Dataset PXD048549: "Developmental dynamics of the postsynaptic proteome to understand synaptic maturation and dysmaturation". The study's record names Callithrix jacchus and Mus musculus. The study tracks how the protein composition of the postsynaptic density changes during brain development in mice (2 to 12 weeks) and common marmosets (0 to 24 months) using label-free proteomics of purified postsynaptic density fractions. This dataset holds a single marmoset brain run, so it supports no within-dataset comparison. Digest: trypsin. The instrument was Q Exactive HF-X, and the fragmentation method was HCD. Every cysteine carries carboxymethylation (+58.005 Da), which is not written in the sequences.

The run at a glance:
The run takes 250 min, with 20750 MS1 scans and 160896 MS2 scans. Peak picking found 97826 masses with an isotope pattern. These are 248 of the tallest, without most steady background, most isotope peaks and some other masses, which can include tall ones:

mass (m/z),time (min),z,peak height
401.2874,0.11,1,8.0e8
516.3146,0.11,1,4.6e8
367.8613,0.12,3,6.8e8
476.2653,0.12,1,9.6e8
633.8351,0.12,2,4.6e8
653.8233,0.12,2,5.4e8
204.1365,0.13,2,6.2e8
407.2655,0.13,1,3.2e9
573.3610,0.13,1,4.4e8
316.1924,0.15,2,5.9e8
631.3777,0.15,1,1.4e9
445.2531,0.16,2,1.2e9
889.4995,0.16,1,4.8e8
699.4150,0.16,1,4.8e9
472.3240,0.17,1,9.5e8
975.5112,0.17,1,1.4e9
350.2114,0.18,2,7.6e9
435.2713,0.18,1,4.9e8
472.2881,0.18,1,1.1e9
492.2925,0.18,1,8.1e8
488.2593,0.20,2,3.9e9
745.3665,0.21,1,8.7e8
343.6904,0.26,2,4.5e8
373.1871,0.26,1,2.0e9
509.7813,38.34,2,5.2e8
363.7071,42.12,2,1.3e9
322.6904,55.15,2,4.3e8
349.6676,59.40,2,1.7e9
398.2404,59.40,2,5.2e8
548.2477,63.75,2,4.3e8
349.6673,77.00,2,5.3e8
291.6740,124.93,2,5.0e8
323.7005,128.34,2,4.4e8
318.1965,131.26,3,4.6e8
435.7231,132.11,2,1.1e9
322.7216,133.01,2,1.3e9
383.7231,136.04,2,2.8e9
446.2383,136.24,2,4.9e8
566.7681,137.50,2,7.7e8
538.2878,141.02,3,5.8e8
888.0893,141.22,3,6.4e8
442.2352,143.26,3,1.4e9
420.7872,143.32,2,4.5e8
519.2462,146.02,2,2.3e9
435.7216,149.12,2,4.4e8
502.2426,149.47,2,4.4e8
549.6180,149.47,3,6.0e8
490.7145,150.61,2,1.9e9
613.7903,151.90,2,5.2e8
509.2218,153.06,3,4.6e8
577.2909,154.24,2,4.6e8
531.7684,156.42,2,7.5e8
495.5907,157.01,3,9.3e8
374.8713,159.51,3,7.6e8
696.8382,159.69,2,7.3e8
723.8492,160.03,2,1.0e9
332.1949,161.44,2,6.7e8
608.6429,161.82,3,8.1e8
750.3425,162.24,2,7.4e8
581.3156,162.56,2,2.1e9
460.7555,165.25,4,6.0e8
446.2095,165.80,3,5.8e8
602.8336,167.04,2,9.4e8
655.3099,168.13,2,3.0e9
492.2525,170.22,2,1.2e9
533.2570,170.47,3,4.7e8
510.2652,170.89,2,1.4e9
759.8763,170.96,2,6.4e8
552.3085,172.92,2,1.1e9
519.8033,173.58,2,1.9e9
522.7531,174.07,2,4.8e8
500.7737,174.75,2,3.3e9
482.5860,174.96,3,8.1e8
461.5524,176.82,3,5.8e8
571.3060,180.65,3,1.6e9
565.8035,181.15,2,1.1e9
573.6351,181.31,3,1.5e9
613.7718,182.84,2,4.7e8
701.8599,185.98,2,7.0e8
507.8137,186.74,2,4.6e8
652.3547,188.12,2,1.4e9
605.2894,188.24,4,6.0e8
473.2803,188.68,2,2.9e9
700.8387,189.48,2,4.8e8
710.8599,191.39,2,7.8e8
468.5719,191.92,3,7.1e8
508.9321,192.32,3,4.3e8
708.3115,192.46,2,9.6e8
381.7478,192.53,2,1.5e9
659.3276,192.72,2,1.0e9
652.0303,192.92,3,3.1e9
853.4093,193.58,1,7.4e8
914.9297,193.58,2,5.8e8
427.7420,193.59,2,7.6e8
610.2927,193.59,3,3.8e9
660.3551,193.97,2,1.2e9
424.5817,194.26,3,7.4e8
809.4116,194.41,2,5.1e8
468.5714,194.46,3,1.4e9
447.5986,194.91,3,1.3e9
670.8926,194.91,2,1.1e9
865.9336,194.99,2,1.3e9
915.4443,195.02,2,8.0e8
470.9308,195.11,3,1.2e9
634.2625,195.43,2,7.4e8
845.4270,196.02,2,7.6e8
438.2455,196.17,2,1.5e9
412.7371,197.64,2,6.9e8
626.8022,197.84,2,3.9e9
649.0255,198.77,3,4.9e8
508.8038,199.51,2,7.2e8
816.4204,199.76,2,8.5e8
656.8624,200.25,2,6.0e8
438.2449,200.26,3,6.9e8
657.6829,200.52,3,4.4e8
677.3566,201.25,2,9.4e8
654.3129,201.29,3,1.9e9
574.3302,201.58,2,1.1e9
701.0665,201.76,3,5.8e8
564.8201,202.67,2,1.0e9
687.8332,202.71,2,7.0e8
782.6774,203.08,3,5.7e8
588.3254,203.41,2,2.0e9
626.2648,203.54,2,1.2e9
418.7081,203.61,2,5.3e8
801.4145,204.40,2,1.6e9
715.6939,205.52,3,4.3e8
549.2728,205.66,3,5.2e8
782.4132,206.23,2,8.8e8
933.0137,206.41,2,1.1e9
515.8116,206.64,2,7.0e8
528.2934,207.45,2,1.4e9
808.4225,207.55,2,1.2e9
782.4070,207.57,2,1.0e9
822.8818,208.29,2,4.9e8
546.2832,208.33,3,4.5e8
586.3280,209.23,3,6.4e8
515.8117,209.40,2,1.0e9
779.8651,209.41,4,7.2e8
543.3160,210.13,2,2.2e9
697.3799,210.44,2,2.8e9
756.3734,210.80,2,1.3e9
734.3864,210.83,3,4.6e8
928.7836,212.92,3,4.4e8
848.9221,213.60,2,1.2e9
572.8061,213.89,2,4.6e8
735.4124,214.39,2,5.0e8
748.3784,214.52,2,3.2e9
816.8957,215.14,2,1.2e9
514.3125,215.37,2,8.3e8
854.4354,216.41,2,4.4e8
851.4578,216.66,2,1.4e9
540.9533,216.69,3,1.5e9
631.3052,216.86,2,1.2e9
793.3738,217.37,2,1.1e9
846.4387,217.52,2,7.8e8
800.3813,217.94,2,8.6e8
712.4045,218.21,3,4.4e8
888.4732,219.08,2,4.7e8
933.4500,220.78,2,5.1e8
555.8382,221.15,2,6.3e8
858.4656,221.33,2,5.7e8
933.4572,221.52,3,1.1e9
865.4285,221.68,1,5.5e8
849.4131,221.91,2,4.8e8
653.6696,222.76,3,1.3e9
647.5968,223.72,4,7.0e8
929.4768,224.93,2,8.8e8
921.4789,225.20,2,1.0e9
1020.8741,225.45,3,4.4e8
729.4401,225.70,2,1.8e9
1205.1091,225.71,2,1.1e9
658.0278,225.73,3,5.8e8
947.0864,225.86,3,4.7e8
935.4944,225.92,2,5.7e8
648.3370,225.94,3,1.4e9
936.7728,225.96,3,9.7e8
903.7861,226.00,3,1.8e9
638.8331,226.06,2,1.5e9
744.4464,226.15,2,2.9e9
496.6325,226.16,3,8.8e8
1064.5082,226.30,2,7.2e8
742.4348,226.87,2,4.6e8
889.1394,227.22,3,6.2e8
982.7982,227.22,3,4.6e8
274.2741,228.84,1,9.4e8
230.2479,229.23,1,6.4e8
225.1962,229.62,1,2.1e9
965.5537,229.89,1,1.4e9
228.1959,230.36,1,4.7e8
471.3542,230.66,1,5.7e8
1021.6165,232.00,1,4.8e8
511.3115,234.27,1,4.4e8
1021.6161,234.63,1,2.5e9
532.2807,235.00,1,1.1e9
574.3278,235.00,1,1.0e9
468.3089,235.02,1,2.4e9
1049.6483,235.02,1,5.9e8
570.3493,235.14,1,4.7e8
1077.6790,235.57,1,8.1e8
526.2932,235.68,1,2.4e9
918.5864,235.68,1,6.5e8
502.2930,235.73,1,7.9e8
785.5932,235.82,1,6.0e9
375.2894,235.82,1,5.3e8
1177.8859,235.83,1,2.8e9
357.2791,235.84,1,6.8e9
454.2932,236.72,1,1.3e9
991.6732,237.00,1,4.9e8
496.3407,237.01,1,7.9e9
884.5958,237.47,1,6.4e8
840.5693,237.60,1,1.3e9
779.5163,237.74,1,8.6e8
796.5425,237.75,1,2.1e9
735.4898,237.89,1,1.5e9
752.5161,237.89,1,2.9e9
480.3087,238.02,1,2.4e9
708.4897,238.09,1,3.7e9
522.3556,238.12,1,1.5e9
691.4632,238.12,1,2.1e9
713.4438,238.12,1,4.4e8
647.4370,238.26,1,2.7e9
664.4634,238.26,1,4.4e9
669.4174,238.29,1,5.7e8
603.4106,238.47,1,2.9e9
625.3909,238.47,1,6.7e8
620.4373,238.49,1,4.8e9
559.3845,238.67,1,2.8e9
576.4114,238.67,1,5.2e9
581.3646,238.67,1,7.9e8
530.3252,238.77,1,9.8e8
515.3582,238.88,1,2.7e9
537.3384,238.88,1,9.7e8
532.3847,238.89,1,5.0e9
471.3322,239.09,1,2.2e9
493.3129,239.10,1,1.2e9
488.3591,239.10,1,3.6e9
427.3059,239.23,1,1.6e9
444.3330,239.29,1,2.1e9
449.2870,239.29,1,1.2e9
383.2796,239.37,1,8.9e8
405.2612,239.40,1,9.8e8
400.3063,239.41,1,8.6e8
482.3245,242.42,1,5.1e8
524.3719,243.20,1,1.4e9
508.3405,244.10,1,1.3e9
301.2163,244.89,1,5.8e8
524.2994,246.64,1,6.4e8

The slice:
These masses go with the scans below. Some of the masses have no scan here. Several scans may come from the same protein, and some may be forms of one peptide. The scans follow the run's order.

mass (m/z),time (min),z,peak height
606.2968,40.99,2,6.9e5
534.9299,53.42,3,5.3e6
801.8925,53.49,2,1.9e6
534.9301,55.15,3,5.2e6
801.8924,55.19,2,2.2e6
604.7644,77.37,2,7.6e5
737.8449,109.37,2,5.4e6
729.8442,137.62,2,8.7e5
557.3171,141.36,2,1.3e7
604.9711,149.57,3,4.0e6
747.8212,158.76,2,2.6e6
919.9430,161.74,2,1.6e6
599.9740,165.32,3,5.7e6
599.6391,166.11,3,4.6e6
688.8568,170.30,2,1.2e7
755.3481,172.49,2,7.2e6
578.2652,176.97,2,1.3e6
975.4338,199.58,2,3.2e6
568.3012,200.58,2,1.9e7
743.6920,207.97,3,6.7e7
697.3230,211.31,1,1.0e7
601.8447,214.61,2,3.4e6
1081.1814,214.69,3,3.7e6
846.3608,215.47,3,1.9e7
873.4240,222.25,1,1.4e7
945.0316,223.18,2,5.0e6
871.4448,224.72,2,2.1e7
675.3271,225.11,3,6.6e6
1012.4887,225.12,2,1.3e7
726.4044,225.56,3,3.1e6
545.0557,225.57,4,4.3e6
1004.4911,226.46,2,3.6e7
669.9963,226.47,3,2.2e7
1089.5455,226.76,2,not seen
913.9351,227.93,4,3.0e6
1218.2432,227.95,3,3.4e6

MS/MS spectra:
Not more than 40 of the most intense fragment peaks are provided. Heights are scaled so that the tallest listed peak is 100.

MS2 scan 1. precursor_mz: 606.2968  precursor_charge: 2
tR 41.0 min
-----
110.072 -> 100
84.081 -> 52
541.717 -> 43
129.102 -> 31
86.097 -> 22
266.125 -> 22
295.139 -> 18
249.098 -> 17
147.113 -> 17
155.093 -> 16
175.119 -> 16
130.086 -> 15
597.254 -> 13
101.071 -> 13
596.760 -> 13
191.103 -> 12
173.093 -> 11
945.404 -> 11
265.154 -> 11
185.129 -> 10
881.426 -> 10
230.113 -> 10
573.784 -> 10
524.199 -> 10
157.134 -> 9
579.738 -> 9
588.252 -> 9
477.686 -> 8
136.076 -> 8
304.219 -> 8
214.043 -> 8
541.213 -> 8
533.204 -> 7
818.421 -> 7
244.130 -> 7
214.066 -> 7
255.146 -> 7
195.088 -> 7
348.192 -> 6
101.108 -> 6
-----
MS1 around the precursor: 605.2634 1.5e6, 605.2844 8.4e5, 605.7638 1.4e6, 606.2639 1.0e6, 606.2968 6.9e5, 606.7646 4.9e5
Candidates:
1. ALVDHDDAEVK: 25%
From: Armadillo repeat-containing protein 10 (ARMC10, U3E623), if the peptide is right
Labelled peaks:
84.08	immonium K-NH3
86.10	immonium L/I
101.11	immonium K
110.07	immonium H
129.10	y1-H2O
130.09	y1-NH3
147.11	y1
157.13	a2
185.13	b2

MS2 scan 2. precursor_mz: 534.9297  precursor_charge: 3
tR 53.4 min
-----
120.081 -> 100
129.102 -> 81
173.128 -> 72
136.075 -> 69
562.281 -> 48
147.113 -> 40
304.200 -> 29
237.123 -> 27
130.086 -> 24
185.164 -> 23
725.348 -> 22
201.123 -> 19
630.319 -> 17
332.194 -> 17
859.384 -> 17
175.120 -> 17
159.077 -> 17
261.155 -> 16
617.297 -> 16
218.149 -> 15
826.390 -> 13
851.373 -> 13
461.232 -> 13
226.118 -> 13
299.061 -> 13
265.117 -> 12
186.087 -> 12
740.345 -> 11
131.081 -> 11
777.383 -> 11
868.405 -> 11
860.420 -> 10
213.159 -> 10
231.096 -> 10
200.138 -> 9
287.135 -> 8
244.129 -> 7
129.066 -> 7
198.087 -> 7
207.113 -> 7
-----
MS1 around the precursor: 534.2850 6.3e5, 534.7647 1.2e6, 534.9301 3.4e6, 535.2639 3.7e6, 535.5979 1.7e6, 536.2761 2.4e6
Candidates:
1. KTGQASGFTYTEANK: 99%
From: Cytochrome c (CYCS, F7AI40)
Labelled peaks:
120.08	immonium F
129.10	y1-H2O
130.09	y1-NH3
131.08	y2++
136.08	immonium Y
147.11	y1
159.08	int(TG)
186.09	int(GQ)
231.10	int(TE)
237.12	int(TY-CO)
244.13	y2-NH3
261.16	y2
265.12	int(TY)
287.14	int(TGQ)
332.19	y3
461.23	y4
562.28	y5
630.32	b7
725.35	y6
777.38	b8
826.39	y7
860.42	b9-H2O

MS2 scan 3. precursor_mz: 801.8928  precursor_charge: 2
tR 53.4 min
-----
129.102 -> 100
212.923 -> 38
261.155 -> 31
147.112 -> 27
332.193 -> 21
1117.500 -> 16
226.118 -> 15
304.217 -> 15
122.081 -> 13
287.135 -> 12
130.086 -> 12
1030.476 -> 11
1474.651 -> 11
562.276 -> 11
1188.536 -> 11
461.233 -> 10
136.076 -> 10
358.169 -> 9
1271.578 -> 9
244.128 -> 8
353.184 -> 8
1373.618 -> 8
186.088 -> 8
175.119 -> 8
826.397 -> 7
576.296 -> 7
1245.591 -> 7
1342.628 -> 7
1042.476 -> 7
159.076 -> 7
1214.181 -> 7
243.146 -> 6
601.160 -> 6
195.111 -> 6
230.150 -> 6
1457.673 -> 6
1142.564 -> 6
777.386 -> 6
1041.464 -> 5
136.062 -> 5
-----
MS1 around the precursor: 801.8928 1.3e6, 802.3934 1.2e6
The same neutral mass as scan 2, in a different charge state and at about the same time. Recurring here: scan 2's b8, y1, y2, y3, y4, y5 and y7.
Candidates:
1. KTGQASGFTYTEANK: 99%
From: Cytochrome c (CYCS, F7AI40)
Labelled peaks:
129.10	y1-H2O
130.09	y1-NH3
136.08	immonium Y
147.11	y1
159.08	int(TG)
186.09	int(GQ)
230.15	b2
243.15	y2-H2O
244.13	y2-NH3
261.16	y2
287.14	int(TGQ)
332.19	y3
358.17	int(TGQA)
461.23	y4
562.28	y5
777.39	b8
826.40	y7
1030.48	y9
1117.50	y10
1142.56	b11
1188.54	y11
1271.58	b12
1342.63	b13
1373.62	y13
1457.67	y14-NH3

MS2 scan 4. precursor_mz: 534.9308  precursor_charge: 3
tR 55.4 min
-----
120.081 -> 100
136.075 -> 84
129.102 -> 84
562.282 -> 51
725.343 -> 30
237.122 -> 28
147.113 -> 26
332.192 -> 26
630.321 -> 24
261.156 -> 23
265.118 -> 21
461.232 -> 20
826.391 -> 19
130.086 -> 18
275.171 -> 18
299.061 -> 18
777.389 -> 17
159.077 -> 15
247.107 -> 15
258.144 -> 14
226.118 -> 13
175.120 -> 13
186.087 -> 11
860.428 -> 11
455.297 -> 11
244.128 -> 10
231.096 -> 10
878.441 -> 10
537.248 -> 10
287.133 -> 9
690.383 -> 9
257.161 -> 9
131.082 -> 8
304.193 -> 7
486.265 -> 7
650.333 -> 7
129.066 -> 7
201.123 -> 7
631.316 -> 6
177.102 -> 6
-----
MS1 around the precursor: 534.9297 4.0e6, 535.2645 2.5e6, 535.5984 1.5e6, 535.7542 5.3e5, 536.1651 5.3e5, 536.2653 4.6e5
The same neutral mass as scan 3, at another charge, but 2 min later. Shared peaks include that scan's b8, y1, y2, y3, y4, y5 and y7.
Candidates:
1. KTGQASGFTYTEANK: 99%
From: Cytochrome c (CYCS, F7AI40)
Labelled peaks:
120.08	immonium F
129.10	y1-H2O
130.09	y1-NH3
131.08	y2++
136.08	immonium Y
147.11	y1
159.08	int(TG)
186.09	int(GQ)
231.10	int(TE)
237.12	int(TY-CO)
244.13	y2-NH3
247.11	int(TY-H2O)
261.16	y2
265.12	int(TY)
287.13	int(TGQ)
332.19	y3
461.23	y4
486.27	b5
562.28	y5
630.32	b7
725.34	y6
777.39	b8
826.39	y7
860.43	b9-H2O
878.44	b9

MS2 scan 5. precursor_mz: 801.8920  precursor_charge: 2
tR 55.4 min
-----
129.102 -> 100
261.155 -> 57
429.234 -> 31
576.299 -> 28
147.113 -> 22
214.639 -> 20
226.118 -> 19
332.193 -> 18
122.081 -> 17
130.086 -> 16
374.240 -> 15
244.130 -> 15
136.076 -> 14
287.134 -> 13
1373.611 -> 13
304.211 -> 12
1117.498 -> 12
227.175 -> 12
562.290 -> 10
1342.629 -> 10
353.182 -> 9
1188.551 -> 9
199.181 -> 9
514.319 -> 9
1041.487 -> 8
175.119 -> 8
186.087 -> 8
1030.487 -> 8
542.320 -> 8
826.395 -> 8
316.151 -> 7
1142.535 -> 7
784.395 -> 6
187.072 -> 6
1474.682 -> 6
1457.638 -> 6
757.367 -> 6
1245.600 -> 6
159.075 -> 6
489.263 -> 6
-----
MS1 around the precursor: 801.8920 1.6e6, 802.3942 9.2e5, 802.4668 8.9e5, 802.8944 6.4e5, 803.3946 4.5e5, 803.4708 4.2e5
The same neutral mass as scan 4, in a different charge state and at about the same time. The peaks in common include scan 4's y1, y2, y3, y5 and y7.
Candidates:
1. KTGQASGFTYTEANK: 99%
From: Cytochrome c (CYCS, F7AI40)
Labelled peaks:
129.10	y1-H2O
130.09	y1-NH3
136.08	immonium Y
147.11	y1
244.13	y2-NH3
261.16	y2
287.13	int(TGQ)
332.19	y3
562.29	y5
826.40	y7
1030.49	y9
1041.49	b10
1117.50	y10
1142.54	b11
1188.55	y11
1342.63	b13
1373.61	y13
1457.64	y14-NH3
1474.68	y14

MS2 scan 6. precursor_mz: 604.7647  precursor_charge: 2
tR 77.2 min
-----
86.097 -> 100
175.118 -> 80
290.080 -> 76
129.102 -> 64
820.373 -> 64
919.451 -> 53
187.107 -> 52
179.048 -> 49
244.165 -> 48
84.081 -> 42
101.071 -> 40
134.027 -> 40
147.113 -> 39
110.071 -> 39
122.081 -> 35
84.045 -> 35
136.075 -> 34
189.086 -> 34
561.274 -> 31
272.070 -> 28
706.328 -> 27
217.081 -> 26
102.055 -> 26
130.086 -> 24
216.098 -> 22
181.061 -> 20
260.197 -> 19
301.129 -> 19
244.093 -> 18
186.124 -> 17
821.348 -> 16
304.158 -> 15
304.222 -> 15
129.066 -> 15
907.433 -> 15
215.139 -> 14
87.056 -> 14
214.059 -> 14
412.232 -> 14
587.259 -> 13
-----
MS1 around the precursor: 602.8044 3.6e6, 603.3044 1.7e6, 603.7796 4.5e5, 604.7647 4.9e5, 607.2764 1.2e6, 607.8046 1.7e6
Candidates:
1. CQVNSSVEER: 99%
From: Anillin (ANLN, F7HYW3)
Labelled peaks:
84.05	immonium E-H2O
87.06	immonium N
101.07	immonium Q
102.06	immonium E
134.03	a1
175.12	y1
272.07	b2-H2O
290.08	b2
304.16	y2
706.33	y6
820.37	y7
919.45	y8

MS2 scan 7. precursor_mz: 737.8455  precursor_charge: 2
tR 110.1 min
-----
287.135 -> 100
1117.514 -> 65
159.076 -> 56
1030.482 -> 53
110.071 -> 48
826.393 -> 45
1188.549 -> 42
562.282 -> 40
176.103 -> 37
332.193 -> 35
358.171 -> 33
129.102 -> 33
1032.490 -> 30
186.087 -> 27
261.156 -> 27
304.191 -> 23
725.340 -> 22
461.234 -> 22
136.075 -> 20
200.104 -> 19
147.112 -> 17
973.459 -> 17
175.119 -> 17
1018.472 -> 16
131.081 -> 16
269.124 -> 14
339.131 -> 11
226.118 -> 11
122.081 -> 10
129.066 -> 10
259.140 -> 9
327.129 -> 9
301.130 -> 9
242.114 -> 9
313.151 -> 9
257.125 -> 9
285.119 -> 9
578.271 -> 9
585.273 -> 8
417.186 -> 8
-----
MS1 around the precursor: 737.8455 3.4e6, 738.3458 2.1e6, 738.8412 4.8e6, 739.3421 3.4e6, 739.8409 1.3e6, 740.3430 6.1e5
Relative to scan 2, the neutral mass is about 128.09 Da lighter. Shared peaks include scan 2's y1, y2, y3, y4, y5, y6 and y7.
Candidates:
1. TGQASGFTYTEANK: 99%
From: Cytochrome c (CYCS, F7AI40)
Labelled peaks:
129.10	y1-H2O
131.08	a2
136.08	immonium Y
147.11	y1
159.08	b2
186.09	int(GQ)
200.10	int(QA)
257.13	int(GQA)
259.14	a3
261.16	y2
269.12	b3-H2O
287.14	b3
332.19	y3
358.17	b4
461.23	y4
562.28	y5
725.34	y6
826.39	y7
973.46	y8
1030.48	y9
1117.51	y10
1188.55	y11

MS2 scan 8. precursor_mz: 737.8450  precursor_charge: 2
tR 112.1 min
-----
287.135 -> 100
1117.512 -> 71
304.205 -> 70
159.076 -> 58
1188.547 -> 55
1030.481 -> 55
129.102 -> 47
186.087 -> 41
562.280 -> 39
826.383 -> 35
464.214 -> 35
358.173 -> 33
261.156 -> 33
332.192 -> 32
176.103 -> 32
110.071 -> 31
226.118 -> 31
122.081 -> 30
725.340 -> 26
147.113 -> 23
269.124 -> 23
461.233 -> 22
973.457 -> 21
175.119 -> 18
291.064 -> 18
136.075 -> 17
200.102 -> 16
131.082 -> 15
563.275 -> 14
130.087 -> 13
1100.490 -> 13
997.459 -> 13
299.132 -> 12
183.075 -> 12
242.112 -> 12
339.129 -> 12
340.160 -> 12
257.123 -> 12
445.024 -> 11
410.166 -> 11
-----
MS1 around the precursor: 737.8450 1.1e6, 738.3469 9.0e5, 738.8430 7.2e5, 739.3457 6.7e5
The same precursor as scan 7, but 2 min later. The peaks in common include scan 7's y4, y5, y6, y7, y8, y9, y10 and y11.
Candidates:
1. TGQASGFTYTEANK: 99%
From: Cytochrome c (CYCS, F7AI40)
Labelled peaks:
129.10	y1-H2O
130.09	y1-NH3
131.08	a2
136.08	immonium Y
147.11	y1
159.08	b2
186.09	int(GQ)
200.10	int(QA)
257.12	int(GQA)
261.16	y2
269.12	b3-H2O
287.14	b3
332.19	y3
340.16	b4-H2O
358.17	b4
461.23	y4
562.28	y5
725.34	y6
826.38	y7
973.46	y8
1030.48	y9
1100.49	y10-NH3
1117.51	y10
1188.55	y11

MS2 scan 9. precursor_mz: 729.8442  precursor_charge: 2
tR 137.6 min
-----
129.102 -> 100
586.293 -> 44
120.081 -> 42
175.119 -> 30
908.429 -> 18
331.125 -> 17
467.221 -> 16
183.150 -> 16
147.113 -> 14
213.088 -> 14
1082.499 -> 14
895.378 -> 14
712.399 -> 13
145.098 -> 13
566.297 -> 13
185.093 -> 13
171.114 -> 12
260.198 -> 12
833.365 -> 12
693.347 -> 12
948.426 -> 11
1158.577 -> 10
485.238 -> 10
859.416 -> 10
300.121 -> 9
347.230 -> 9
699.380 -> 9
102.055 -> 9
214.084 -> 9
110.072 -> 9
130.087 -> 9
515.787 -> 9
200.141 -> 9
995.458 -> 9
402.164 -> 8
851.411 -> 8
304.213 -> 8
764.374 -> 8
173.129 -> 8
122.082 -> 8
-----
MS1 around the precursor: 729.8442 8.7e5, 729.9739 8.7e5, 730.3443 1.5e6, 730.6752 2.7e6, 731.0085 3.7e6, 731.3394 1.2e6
Candidates: no peptide assigned

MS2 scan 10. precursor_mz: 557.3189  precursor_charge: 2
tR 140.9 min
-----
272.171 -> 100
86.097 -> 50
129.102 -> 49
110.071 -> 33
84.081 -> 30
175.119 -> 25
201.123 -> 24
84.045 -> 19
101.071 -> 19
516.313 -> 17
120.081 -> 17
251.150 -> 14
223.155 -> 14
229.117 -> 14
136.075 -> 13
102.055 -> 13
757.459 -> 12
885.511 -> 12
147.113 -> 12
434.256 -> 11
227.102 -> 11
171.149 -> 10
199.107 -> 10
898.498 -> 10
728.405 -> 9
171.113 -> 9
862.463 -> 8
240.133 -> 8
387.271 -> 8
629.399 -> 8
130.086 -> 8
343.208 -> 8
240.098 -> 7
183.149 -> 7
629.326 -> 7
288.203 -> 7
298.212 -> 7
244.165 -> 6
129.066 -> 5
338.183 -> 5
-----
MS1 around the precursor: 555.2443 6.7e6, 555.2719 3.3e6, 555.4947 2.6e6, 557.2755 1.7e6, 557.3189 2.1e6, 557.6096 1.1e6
Candidates:
1. VEQQIEVIR: 99%
From: Anillin (ANLN, F7HYW3)
Labelled peaks:
84.05	immonium E-H2O
86.10	immonium L/I
101.07	immonium Q
102.06	immonium E
175.12	y1
201.12	a2
229.12	b2
288.20	y2
387.27	y3
434.26	y7-H2O++
516.31	y4
629.40	y5
757.46	y6
885.51	y7

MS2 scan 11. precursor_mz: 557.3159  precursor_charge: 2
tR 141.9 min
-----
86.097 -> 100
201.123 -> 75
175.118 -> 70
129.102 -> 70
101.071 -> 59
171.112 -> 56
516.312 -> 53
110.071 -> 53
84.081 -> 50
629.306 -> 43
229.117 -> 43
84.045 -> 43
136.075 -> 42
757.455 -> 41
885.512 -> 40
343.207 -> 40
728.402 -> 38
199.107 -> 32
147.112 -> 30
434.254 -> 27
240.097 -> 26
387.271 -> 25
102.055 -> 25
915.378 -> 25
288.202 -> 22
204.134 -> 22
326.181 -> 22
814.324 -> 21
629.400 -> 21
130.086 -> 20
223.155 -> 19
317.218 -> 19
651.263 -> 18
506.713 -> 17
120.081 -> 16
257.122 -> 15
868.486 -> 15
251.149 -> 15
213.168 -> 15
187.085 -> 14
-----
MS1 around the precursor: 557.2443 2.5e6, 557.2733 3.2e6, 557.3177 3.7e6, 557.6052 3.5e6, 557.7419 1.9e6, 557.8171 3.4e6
The same precursor as scan 10. Shared peaks include that scan's b2, y1, y2, y3, y4, y5, y6 and y7.
Candidates:
1. VEQQIEVIR: 99%
From: Anillin (ANLN, F7HYW3)
Labelled peaks:
84.05	immonium E-H2O
86.10	immonium L/I
101.07	immonium Q
102.06	immonium E
175.12	y1
201.12	a2
229.12	b2
288.20	y2
387.27	y3
434.25	y7-H2O++
516.31	y4
629.40	y5
757.46	y6
868.49	y7-NH3
885.51	y7

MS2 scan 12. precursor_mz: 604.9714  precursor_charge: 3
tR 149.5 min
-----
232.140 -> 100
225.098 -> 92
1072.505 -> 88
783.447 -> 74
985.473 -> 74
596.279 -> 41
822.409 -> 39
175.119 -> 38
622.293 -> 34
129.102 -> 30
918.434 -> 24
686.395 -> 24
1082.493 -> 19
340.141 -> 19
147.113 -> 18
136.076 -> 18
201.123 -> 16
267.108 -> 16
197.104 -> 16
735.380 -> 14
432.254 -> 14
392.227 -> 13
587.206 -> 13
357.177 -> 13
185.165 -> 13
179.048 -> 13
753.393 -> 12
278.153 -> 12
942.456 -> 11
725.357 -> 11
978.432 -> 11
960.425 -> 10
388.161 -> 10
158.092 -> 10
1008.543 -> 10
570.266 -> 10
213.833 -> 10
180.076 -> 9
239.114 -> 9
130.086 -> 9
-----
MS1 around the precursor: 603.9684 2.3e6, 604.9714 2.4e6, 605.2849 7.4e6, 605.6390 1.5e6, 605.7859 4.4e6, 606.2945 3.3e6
Candidates:
1. SNIHSSVM[Oxidation]ASPGGLNAVR: 60%
From: Anillin (ANLN, F7HYW3), if the peptide is right
Labelled peaks:
158.09	y1-NH3
175.12	y1
392.23	y8++
686.40	y7
725.36	b7
783.45	y8
Further peaks fit a co-eluting peptide: HSYSLGFADGR (2+, m/z 605.28): b2 225.10, y2 232.14, b3 388.16, y6 622.29, y7 735.38, y8 822.41, b9 978.43, y9 985.47, y10 1072.51

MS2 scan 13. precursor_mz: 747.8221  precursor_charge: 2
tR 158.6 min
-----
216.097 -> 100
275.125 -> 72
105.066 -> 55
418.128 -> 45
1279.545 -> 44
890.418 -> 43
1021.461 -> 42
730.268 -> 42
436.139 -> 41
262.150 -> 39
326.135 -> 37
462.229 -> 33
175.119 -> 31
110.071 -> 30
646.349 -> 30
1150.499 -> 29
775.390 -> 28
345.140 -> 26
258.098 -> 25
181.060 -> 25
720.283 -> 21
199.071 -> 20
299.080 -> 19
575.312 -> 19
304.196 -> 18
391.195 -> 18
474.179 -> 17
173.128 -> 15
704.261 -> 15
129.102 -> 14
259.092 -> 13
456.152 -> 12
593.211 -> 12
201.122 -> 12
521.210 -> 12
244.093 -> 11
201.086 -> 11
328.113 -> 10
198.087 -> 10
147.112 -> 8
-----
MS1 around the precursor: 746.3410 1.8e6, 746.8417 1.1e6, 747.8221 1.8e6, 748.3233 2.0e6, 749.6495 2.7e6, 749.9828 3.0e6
Candidates:
1. SQEEMDEALAESR: 99%
From: Anillin (ANLN, F7HYW3)
Labelled peaks:
175.12	y1
198.09	b2-H2O
199.07	b2-NH3
201.09	int(EA)
216.10	b2
259.09	int(EE)
262.15	y2
328.11	b3-NH3
345.14	b3
391.20	y3
462.23	y4
474.18	b4
575.31	y5
646.35	y6
775.39	y7
890.42	y8
1021.46	y9
1150.50	y10
1279.55	y11

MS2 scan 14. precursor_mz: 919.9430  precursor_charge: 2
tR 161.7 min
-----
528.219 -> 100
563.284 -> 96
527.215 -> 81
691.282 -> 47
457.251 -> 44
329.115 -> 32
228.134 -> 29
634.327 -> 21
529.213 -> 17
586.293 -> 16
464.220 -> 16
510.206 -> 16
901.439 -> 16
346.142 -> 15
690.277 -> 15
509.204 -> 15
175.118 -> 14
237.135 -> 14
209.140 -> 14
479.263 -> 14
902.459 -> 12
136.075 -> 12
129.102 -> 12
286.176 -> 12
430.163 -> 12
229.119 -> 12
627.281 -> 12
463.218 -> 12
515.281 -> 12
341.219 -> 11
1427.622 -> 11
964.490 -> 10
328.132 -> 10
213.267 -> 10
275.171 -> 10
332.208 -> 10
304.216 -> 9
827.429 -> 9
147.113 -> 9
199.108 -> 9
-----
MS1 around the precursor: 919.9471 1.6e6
Candidates:
1. INLANCTSHQIEPANR: 99%
From: Anillin (ANLN, F7HYW3)
Labelled peaks:
175.12	y1
228.13	b2
341.22	b3
457.25	y4
586.29	y5
827.43	y7
964.49	y8
1427.62	y12

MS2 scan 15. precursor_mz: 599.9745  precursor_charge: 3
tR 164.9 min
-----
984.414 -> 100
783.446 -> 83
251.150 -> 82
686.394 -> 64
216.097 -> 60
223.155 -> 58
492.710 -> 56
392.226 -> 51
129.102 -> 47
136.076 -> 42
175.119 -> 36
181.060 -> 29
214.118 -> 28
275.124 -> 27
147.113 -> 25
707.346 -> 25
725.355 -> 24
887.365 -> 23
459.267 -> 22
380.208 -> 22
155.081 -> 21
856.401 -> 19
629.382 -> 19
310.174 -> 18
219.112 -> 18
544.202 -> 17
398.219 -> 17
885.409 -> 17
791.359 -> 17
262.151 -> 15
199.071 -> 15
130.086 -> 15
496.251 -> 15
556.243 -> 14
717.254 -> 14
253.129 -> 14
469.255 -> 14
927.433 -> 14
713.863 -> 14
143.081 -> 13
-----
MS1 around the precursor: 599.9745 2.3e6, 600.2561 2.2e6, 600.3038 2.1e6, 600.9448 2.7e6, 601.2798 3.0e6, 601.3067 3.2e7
Candidates:
1. SNIHSSVMASPGGLNAVR via the M+1 peak: 90%
From: Anillin (ANLN, F7HYW3)
Labelled peaks:
175.12	y1
392.23	y8++
459.27	y4
686.39	y7
707.35	b7-H2O
725.36	b7
783.45	y8
856.40	b8
927.43	b9

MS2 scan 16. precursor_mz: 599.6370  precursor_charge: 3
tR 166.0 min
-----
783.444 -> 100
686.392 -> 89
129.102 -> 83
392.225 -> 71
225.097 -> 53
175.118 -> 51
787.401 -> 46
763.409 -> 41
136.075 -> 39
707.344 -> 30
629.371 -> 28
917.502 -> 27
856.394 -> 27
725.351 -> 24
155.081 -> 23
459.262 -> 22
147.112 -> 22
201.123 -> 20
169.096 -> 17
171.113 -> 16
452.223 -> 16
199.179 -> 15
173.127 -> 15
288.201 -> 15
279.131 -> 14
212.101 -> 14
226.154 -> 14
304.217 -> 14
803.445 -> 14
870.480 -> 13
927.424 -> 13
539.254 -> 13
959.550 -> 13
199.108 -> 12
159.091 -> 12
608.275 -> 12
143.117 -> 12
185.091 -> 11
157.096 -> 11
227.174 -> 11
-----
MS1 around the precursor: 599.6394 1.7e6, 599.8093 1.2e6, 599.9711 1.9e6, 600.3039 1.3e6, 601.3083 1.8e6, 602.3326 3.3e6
Candidates:
1. SNIHSSVMASPGGLNAVR: 90%
From: Anillin (ANLN, F7HYW3)
Labelled peaks:
143.12	int(GL-CO)
155.08	int(PG)
157.10	int(SP-CO)
171.11	int(GL)
175.12	y1
185.09	int(SP)
212.10	int(PGG)
225.10	int(HS)
392.23	y8++
452.22	b4
459.26	y4
539.25	b5
608.28	b6-H2O
629.37	y6
686.39	y7
707.34	b7-H2O
725.35	b7
783.44	y8
856.39	b8
870.48	y9
927.42	b9

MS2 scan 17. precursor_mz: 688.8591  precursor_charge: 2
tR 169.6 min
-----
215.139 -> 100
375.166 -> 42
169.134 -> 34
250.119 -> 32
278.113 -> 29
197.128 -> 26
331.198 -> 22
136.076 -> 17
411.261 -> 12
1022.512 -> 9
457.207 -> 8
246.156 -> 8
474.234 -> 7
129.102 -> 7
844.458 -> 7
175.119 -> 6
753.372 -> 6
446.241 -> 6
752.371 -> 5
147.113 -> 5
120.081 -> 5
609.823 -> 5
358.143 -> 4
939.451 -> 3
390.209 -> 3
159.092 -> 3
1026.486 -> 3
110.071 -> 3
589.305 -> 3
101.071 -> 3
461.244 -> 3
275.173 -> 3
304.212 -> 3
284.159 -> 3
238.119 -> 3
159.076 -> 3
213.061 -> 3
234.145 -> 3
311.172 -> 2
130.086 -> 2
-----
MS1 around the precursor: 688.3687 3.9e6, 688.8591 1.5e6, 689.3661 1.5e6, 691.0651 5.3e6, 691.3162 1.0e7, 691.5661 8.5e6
Candidates:
1. ASPVSQSEFIPSK: 90%
From: Anillin (ANLN, F7HYW3)
Labelled peaks:
101.07	immonium Q
120.08	immonium F
129.10	y1-H2O
130.09	y1-NH3
147.11	y1
159.08	b2
234.15	y2
238.12	b3-H2O
331.20	y3
609.82	y11++
1022.51	y9

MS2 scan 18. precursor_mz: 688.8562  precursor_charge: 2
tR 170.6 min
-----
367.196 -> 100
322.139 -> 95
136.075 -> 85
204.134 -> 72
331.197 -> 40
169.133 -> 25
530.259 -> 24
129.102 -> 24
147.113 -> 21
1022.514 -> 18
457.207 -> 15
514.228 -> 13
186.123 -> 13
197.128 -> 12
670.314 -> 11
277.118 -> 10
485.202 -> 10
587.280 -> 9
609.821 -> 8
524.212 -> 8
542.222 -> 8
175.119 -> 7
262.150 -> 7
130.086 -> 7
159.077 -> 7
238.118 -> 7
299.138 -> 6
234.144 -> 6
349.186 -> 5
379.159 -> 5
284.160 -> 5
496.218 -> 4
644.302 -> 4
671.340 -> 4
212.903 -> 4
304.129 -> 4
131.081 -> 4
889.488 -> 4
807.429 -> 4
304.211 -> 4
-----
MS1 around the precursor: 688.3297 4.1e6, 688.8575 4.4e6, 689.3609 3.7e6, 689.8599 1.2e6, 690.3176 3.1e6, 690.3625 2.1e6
The same precursor as scan 17. Recurring here: that scan's b2, y1, y2, y3, y9 and y11++.
Candidates:
1. ASPVSQSEFIPSK: 99%
From: Anillin (ANLN, F7HYW3)
Labelled peaks:
129.10	y1-H2O
130.09	y1-NH3
131.08	a2
147.11	y1
159.08	b2
234.14	y2
238.12	b3-H2O
331.20	y3
609.82	y11++
807.43	y7
1022.51	y9

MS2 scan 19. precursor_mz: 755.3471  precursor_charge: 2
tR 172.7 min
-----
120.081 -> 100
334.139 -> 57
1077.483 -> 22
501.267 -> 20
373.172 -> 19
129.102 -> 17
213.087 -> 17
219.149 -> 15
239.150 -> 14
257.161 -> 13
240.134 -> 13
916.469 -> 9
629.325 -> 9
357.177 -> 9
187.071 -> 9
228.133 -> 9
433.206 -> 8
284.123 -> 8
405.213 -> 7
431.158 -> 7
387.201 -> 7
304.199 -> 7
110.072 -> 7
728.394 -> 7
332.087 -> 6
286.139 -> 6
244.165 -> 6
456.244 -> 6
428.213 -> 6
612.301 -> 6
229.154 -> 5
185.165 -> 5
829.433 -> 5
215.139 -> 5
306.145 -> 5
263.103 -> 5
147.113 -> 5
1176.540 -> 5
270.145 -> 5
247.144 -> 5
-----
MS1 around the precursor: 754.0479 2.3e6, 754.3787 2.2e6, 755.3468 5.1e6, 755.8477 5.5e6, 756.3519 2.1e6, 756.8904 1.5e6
Candidates:
1. ADFVCSTVQKPDAA: 99%
From: Anillin (ANLN, F7HYW3)
Labelled peaks:
120.08	immonium F
187.07	b2
213.09	int(PD)
219.15	int(FV-CO)
228.13	int(VQ)
247.14	int(FV)
257.16	int(QK)
263.10	int(DF)
284.12	int(PDA)
306.15	a3
334.14	b3
373.17	y4
405.21	a4
433.21	b4
501.27	y5
612.30	y6-NH3
629.33	y6
728.39	y7
829.43	y8
916.47	y9
1077.48	y10
1176.54	y11

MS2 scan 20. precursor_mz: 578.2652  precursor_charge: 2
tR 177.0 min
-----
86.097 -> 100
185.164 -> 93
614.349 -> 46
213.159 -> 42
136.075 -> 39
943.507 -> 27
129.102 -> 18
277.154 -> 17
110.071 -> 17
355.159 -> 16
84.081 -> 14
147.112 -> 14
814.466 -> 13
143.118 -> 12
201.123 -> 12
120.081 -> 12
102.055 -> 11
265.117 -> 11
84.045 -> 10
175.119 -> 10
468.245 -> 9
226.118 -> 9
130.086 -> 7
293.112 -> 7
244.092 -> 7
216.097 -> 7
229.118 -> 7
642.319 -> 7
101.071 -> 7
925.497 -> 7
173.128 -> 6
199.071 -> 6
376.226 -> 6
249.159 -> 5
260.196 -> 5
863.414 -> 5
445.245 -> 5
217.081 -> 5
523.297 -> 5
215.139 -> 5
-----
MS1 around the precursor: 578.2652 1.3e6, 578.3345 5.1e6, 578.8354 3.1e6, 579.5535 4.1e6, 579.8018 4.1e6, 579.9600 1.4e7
Candidates:
1. YECLAEEIK: 75%
From: DnaJ heat shock protein family (Hsp40) member C13 (DNAJC13, F7ILU4), if the peptide is right
Labelled peaks:
84.05	immonium E-H2O
84.08	immonium K-NH3
86.10	immonium L/I
102.06	immonium E
129.10	y1-H2O
130.09	y1-NH3
136.08	immonium Y
147.11	y1
260.20	y2
265.12	a2
293.11	b2
863.41	y7

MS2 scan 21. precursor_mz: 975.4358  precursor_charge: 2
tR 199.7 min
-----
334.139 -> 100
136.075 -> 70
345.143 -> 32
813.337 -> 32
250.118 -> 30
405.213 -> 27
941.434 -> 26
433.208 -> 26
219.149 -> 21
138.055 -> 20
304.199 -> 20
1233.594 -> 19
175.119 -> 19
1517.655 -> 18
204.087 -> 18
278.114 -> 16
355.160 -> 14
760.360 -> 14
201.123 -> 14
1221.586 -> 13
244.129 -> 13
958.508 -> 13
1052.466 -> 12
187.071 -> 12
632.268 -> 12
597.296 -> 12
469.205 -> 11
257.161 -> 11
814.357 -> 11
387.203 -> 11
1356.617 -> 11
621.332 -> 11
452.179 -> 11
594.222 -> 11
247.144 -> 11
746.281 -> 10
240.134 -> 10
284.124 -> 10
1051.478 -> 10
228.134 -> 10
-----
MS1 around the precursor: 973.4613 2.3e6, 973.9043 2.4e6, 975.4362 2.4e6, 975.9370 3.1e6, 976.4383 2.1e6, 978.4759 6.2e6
Relative to scan 19, this peptide measures about 440.18 Da heavier. Shared peaks include scan 19's b2, b3 and b4. Shifted by that mass: that scan's y4 to 813.34 (y7 here), y5 to 941.43 (y8 here), y10 to 1517.66 (y13 here).
Candidates:
1. ADFVCSTVQKPDAANYY: 90%
From: Anillin (ANLN, F7HYW3)
Labelled peaks:
136.08	immonium Y
187.07	b2
201.12	int(TV)
219.15	int(FV-CO)
228.13	int(VQ)
247.14	int(FV)
250.12	int(NY-CO)
257.16	int(QK)
278.11	int(NY)
284.12	int(PDA)
334.14	b3
345.14	y2
355.16	int(PDAA)
405.21	a4
433.21	b4
469.21	int(PDAAN)
594.22	b5
632.27	int(PDAANY)
813.34	y7
941.43	y8
1051.48	y9-H2O
1052.47	y9-NH3
1517.66	y13

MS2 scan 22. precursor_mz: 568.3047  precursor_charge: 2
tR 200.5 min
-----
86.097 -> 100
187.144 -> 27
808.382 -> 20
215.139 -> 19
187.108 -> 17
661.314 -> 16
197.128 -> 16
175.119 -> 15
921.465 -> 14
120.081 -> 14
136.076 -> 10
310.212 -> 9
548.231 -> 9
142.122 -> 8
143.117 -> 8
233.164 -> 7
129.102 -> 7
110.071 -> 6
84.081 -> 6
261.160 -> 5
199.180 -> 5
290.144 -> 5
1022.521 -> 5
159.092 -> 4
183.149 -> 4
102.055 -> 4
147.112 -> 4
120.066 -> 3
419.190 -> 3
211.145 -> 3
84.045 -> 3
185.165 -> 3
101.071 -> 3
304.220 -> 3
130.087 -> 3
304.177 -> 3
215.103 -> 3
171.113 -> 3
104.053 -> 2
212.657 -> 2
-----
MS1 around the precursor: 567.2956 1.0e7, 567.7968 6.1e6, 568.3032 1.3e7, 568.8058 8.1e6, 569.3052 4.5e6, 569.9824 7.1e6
Candidates:
1. ITLFLEEDR: 99%
From: Anillin (ANLN, F7HYW3)
Labelled peaks:
84.05	immonium E-H2O
86.10	immonium L/I
102.06	immonium E
120.08	immonium F
175.12	y1
187.14	a2
197.13	b2-H2O
215.14	b2
233.16	int(LF-CO)
261.16	int(LF)
290.14	y2
310.21	b3-H2O
419.19	y3
548.23	y4
661.31	y5
808.38	y6
921.47	y7
1022.52	y8

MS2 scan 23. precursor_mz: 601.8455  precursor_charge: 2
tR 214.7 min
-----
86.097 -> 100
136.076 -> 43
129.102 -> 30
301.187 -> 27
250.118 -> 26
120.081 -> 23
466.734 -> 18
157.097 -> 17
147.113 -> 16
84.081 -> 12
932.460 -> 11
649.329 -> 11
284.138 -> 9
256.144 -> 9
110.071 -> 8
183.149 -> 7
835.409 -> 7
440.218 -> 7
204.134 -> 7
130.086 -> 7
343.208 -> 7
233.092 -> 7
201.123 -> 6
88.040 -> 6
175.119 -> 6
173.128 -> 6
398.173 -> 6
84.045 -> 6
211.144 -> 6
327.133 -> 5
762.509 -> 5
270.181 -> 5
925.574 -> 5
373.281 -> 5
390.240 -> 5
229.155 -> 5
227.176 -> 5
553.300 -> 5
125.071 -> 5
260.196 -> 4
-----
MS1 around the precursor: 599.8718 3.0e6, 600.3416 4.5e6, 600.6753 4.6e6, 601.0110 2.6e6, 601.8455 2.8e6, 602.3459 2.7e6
Candidates:
1. NYYYLIILK: 90%
From: Anillin (ANLN, F7HYW3)
Labelled peaks:
84.08	immonium K-NH3
86.10	immonium L/I
129.10	y1-H2O
130.09	y1-NH3
136.08	immonium Y
147.11	y1
227.18	int(LI)
250.12	a2
260.20	y2
327.13	int(YY)
373.28	y3
390.24	int(YLI)
440.22	int(YYL)
553.30	int(YYLI)
762.51	y6
925.57	y7

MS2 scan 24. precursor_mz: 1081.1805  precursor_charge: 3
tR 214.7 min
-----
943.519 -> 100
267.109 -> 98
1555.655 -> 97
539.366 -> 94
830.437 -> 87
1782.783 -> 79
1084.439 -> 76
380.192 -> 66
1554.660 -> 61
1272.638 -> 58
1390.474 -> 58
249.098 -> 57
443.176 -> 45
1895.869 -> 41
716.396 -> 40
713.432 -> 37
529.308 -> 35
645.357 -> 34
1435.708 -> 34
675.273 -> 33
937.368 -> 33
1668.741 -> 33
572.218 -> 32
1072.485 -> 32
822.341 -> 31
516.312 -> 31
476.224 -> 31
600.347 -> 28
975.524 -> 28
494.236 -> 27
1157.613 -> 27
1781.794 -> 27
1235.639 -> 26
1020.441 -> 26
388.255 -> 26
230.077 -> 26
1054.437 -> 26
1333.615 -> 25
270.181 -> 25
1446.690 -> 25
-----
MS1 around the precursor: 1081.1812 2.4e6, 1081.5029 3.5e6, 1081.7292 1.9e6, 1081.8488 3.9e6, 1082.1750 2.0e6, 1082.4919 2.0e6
Candidates:
1. GLVLRPSQS[Phospho]AEDLTDGSYDDVLNAEQLQK: 45%
2. GLVLRPS[Phospho]QSAEDLTDGSYDDVLNAEQLQK: 40%
Too few site-determining ions to place the modification firmly.
From: Armadillo repeat-containing protein 10 (ARMC10, U3E623)
Labelled peaks (best match):
270.18	b3
388.26	y3
516.31	y4
539.37	b5
645.36	y5
716.40	y6
830.44	y7
943.52	y8
1157.61	y10
1235.64	b12-H3PO4
1272.64	y11
1333.62	b12
1435.71	y12
1446.69	b13

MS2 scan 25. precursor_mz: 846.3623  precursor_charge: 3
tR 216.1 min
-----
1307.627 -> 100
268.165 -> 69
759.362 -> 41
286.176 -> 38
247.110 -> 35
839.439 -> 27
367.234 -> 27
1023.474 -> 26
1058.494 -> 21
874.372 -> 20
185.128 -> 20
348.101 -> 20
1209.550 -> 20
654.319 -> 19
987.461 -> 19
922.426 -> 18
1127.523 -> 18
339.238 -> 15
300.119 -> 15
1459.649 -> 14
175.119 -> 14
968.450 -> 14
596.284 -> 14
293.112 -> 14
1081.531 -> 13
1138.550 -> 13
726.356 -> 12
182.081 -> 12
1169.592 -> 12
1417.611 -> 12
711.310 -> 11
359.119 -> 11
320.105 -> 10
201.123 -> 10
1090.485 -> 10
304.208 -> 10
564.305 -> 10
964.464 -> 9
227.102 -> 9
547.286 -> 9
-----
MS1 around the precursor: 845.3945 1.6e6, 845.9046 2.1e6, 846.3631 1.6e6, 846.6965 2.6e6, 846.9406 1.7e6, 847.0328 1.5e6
Candidates:
1. WCVLSGNCVSYWTYPDDEKR: 90%
From: Anillin (ANLN, F7HYW3)
Labelled peaks:
175.12	y1
320.11	a2
348.10	b2
547.29	y4
759.36	y6
922.43	y7
1023.47	y8
1209.55	y9
1459.65	y11
Further peaks fit a co-eluting peptide: ALTVPELTQQMFDAK (2+, m/z 846.44): b2 185.13, b3 286.18, y8 968.45, y9 1081.53, y11 1307.63

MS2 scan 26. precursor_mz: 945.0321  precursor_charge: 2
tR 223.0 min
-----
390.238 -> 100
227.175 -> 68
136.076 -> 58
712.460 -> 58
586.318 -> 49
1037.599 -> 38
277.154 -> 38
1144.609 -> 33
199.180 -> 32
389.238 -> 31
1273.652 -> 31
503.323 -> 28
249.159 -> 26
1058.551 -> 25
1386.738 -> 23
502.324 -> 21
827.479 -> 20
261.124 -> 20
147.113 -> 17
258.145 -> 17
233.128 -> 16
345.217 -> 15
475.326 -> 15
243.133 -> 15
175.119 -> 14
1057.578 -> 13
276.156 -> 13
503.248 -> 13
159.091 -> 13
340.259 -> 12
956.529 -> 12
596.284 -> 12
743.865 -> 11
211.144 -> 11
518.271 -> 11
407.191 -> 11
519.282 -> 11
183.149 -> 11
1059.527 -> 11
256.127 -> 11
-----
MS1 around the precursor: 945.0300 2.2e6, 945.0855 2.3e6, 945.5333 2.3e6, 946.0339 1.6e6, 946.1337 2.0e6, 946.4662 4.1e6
Candidates:
1. LLYLLESTEDPIIIEK: 99%
From: Armadillo repeat-containing protein 10 (ARMC10, U3E623)
Labelled peaks:
136.08	immonium Y
147.11	y1
183.15	int(PI-CO)
199.18	a2
211.14	int(PI)
227.18	b2
243.13	int(LE)
249.16	int(LY-CO)
258.15	y2-H2O
276.16	y2
277.15	int(LY)
340.26	int(III)
389.24	y3
390.24	b3
475.33	a4
502.32	y4
503.32	b4
519.28	int(YLLE)
712.46	y6
827.48	y7
956.53	y8
1057.58	y9
1144.61	y10
1273.65	y11
1386.74	y12

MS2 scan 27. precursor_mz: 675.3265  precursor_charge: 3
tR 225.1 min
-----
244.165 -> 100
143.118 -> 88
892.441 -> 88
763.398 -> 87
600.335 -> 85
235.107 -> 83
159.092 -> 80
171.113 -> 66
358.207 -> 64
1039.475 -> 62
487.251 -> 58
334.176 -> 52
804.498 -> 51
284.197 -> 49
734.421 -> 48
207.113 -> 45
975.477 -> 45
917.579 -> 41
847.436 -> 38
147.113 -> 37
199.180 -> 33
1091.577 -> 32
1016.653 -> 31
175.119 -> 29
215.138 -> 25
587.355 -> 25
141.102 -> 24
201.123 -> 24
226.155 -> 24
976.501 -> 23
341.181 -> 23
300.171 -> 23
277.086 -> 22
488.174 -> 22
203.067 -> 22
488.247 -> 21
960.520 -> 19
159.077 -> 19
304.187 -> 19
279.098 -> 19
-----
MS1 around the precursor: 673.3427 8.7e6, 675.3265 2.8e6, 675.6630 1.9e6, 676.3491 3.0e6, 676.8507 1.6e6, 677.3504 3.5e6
Candidates:
1. GIIWGEDTLM[Oxidation]EYLENPK: 99%
From: Cytochrome c (CYCS, F7AI40)
Labelled peaks:
143.12	a2
147.11	y1
159.09	immonium W
171.11	b2
215.14	int(TL)
226.16	y2-H2O
244.17	y2
277.09	int(M[Oxidation]E)
284.20	b3
300.17	int(IW)
341.18	y3-NH3
358.21	y3
487.25	y4
488.17	int(WGED)
600.34	y5
763.40	y6
892.44	y7
975.48	y8-CH4SO
1039.48	y8

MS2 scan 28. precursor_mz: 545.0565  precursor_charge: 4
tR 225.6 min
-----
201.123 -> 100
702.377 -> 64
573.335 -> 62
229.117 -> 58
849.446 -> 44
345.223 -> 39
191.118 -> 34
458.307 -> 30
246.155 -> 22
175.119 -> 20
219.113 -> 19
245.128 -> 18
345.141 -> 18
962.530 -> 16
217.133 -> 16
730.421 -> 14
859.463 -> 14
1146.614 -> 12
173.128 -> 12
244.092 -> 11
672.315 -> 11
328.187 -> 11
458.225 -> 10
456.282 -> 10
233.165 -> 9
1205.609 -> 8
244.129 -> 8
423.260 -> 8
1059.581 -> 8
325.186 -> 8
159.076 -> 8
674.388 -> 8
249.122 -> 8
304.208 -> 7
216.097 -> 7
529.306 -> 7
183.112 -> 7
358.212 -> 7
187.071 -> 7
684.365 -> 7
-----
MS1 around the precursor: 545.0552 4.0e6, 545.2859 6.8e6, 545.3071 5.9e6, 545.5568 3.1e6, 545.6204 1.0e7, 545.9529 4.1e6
Candidates:
1. FALDKVPFLSSLEGHIYLK: 90%
From: Anillin (ANLN, F7HYW3)
Labelled peaks:
191.12	a2
219.11	b2
423.26	y3
674.39	b6
730.42	y6
859.46	y7
1059.58	y9
1146.61	y10

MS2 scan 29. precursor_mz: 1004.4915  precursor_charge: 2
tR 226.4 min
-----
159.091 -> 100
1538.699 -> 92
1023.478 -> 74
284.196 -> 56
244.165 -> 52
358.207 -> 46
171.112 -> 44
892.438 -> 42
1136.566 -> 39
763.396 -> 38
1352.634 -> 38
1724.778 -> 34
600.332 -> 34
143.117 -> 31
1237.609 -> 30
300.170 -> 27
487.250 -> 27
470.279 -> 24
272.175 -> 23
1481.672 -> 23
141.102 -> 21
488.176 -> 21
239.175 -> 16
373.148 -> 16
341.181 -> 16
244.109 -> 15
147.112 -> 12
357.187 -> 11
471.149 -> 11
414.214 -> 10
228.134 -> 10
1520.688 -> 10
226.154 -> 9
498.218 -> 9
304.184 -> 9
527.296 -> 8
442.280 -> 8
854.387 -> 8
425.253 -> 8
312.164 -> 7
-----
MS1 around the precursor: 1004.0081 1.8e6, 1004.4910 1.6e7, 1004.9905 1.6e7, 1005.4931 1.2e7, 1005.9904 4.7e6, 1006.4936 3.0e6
Relative to scan 27, this peptide measures about 15.99 Da lighter. The peaks in common include scan 27's b3, y1, y2, y3, y4, y5, y6 and y7. Moved by the same mass: that scan's y8 to 1023.48.
Candidates:
1. GIIWGEDTLMEYLENPK: 99%
From: Cytochrome c (CYCS, F7AI40)
Labelled peaks:
143.12	a2
147.11	y1
159.09	immonium W
171.11	b2
226.15	y2-H2O
244.11	int(WG)
244.17	y2
272.18	int(IW-CO)
284.20	b3
300.17	int(IW)
341.18	y3-NH3
358.21	y3
373.15	int(WGE)
442.28	a4
470.28	b4
487.25	y4
488.18	int(WGED)
527.30	b5
600.33	y5
763.40	y6
892.44	y7
1023.48	y8
1136.57	y9
1237.61	y10
1352.63	y11
1481.67	y12
1520.69	y13-H2O
1538.70	y13
1724.78	y14

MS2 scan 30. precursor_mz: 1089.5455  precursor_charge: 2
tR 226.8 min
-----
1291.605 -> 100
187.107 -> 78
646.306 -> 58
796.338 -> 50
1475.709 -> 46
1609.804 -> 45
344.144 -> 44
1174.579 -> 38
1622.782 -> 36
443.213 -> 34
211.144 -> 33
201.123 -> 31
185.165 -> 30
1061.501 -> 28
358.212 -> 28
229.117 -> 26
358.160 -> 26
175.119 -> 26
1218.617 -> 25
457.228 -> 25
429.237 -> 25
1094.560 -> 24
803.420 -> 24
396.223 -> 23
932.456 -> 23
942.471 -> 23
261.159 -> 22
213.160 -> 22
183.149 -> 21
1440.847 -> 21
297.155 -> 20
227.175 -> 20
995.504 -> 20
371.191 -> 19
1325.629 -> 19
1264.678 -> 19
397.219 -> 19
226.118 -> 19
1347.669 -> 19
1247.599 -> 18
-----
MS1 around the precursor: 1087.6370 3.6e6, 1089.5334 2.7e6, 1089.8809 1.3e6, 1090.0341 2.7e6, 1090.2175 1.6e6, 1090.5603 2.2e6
Candidates:
1. VIN[Deamidated]DLFSDVLEEGELEVEK: 75%
2. VINDLFSDVLEEGELEVEK via the M+1 peak: 10%
The 1 Da shift has two readings: isotope or deamidation.
From: Anillin (ANLN, F7HYW3)
Labelled peaks (best match):
185.17	a2
213.16	b2
344.14	int(IN[Deamidated]D)
358.16	int(EVE)
443.21	b4
457.23	int(IN[Deamidated]DL)
803.42	y7
932.46	y8
1061.50	y9
1174.58	y10
1475.71	y13
1622.78	y14

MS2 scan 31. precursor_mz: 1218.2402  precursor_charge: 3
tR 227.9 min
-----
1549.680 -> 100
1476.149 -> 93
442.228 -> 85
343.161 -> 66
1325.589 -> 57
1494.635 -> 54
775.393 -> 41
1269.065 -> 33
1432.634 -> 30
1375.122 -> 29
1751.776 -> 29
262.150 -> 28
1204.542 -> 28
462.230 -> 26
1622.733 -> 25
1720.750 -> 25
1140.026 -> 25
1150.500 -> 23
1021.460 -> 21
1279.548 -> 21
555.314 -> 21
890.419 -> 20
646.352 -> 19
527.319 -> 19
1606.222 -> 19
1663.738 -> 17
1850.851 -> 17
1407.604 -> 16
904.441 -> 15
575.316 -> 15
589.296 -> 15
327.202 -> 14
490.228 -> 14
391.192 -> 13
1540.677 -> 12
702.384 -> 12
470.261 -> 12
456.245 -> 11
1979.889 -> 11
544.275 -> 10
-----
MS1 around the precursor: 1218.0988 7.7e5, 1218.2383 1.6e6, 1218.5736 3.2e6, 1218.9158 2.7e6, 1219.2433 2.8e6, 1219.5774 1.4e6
Compared with scan 13, this peptide measures about 2158.07 Da heavier. Shared peaks include that scan's y4, y5, y6, y7, y8, y9, y10 and y11.
Candidates:
1. VINDLFSDVLEEGELEVEKSQEEMDEALAESR: 99%
From: Anillin (ANLN, F7HYW3)
Labelled peaks:
262.15	y2
327.20	b3
343.16	int(IND)
391.19	y3
442.23	b4
456.25	int(INDL)
462.23	y4
490.23	int(NDLF)
527.32	a5
555.31	b5
575.32	y5
646.35	y6
702.38	b6
775.39	y7
890.42	y8
904.44	b8
1021.46	y9
1140.03	y20++
1150.50	y10
1204.54	y21++
1269.07	y22++
1279.55	y11
1325.59	y23++
1375.12	y24++
1407.60	y12
1432.63	y25++
1476.15	y26++
1494.64	y13
1540.68	y27-H2O++
1549.68	y27++
1606.22	y28++
1622.73	y14
1663.74	y29++
1751.78	y15
1850.85	y16
1979.89	y17

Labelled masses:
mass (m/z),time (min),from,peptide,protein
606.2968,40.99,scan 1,ALVDHDDAEVK (only a guess),"ARMC10, if the peptide is right"
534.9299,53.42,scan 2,KTGQASGFTYTEANK,CYCS
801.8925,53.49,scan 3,KTGQASGFTYTEANK,CYCS
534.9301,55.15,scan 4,KTGQASGFTYTEANK,CYCS
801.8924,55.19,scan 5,KTGQASGFTYTEANK,CYCS
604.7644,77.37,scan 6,CQVNSSVEER,ANLN
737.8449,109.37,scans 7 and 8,TGQASGFTYTEANK,CYCS
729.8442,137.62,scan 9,unassigned,-
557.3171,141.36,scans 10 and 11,VEQQIEVIR,ANLN
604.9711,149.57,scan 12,SNIHSSVM[Oxidation]ASPGGLNAVR (uncertain),"ANLN, if the peptide is right"
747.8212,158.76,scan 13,SQEEMDEALAESR,ANLN
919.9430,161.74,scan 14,INLANCTSHQIEPANR,ANLN
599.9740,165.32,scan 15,SNIHSSVMASPGGLNAVR via the M+1 peak,ANLN
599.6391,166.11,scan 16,SNIHSSVMASPGGLNAVR,ANLN
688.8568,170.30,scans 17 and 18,ASPVSQSEFIPSK,ANLN
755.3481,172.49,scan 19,ADFVCSTVQKPDAA,ANLN
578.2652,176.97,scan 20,YECLAEEIK (uncertain),"DNAJC13, if the peptide is right"
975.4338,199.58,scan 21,ADFVCSTVQKPDAANYY,ANLN
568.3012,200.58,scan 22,ITLFLEEDR,ANLN
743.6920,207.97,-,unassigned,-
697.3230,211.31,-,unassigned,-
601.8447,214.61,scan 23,NYYYLIILK,ANLN
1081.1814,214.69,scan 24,GLVLRPSQS[Phospho]AEDLTDGSYDDVLNAEQLQK (site uncertain),ARMC10
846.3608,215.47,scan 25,WCVLSGNCVSYWTYPDDEKR,ANLN
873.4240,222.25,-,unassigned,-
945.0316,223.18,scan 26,LLYLLESTEDPIIIEK,ARMC10
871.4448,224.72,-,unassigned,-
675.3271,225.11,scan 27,GIIWGEDTLM[Oxidation]EYLENPK,CYCS
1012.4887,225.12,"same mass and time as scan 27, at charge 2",GIIWGEDTLM[Oxidation]EYLENPK,CYCS
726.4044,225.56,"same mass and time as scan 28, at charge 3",FALDKVPFLSSLEGHIYLK,ANLN
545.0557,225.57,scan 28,FALDKVPFLSSLEGHIYLK,ANLN
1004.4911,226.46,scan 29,GIIWGEDTLMEYLENPK,CYCS
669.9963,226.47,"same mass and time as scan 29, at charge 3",GIIWGEDTLMEYLENPK,CYCS
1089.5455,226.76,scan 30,VIN[Deamidated]DLFSDVLEEGELEVEK (uncertain),ANLN
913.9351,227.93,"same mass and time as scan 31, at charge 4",VINDLFSDVLEEGELEVEKSQEEMDEALAESR,ANLN
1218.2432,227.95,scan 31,VINDLFSDVLEEGELEVEKSQEEMDEALAESR,ANLN

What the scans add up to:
- Scans 2, 3, 4, 5, 7, 8, 27 and 29: 3 peptides of Cytochrome c (CYCS, F7AI40). These scans cover residues 40-54 and 57-73 of its 105 residues.
- Scans 6, 10, 11, 13, 14, 15, 16, 17, 18, 19, 21, 22, 23, 25, 28, 30 and 31: 14 peptides of Anillin (ANLN, F7HYW3). These scans cover residues 522-530, 540-548, 565-596, 791-803, 817-839, 920-937, 959-977, 980-989, 1008-1027 and 1034-1049 of its 1126 residues. Scan 12 may belong here too.
- Scans 24 and 26: 2 peptides of Armadillo repeat-containing protein 10 (ARMC10, U3E623). These scans cover residues 37-81 of its 308 residues. Scan 1 may belong here too.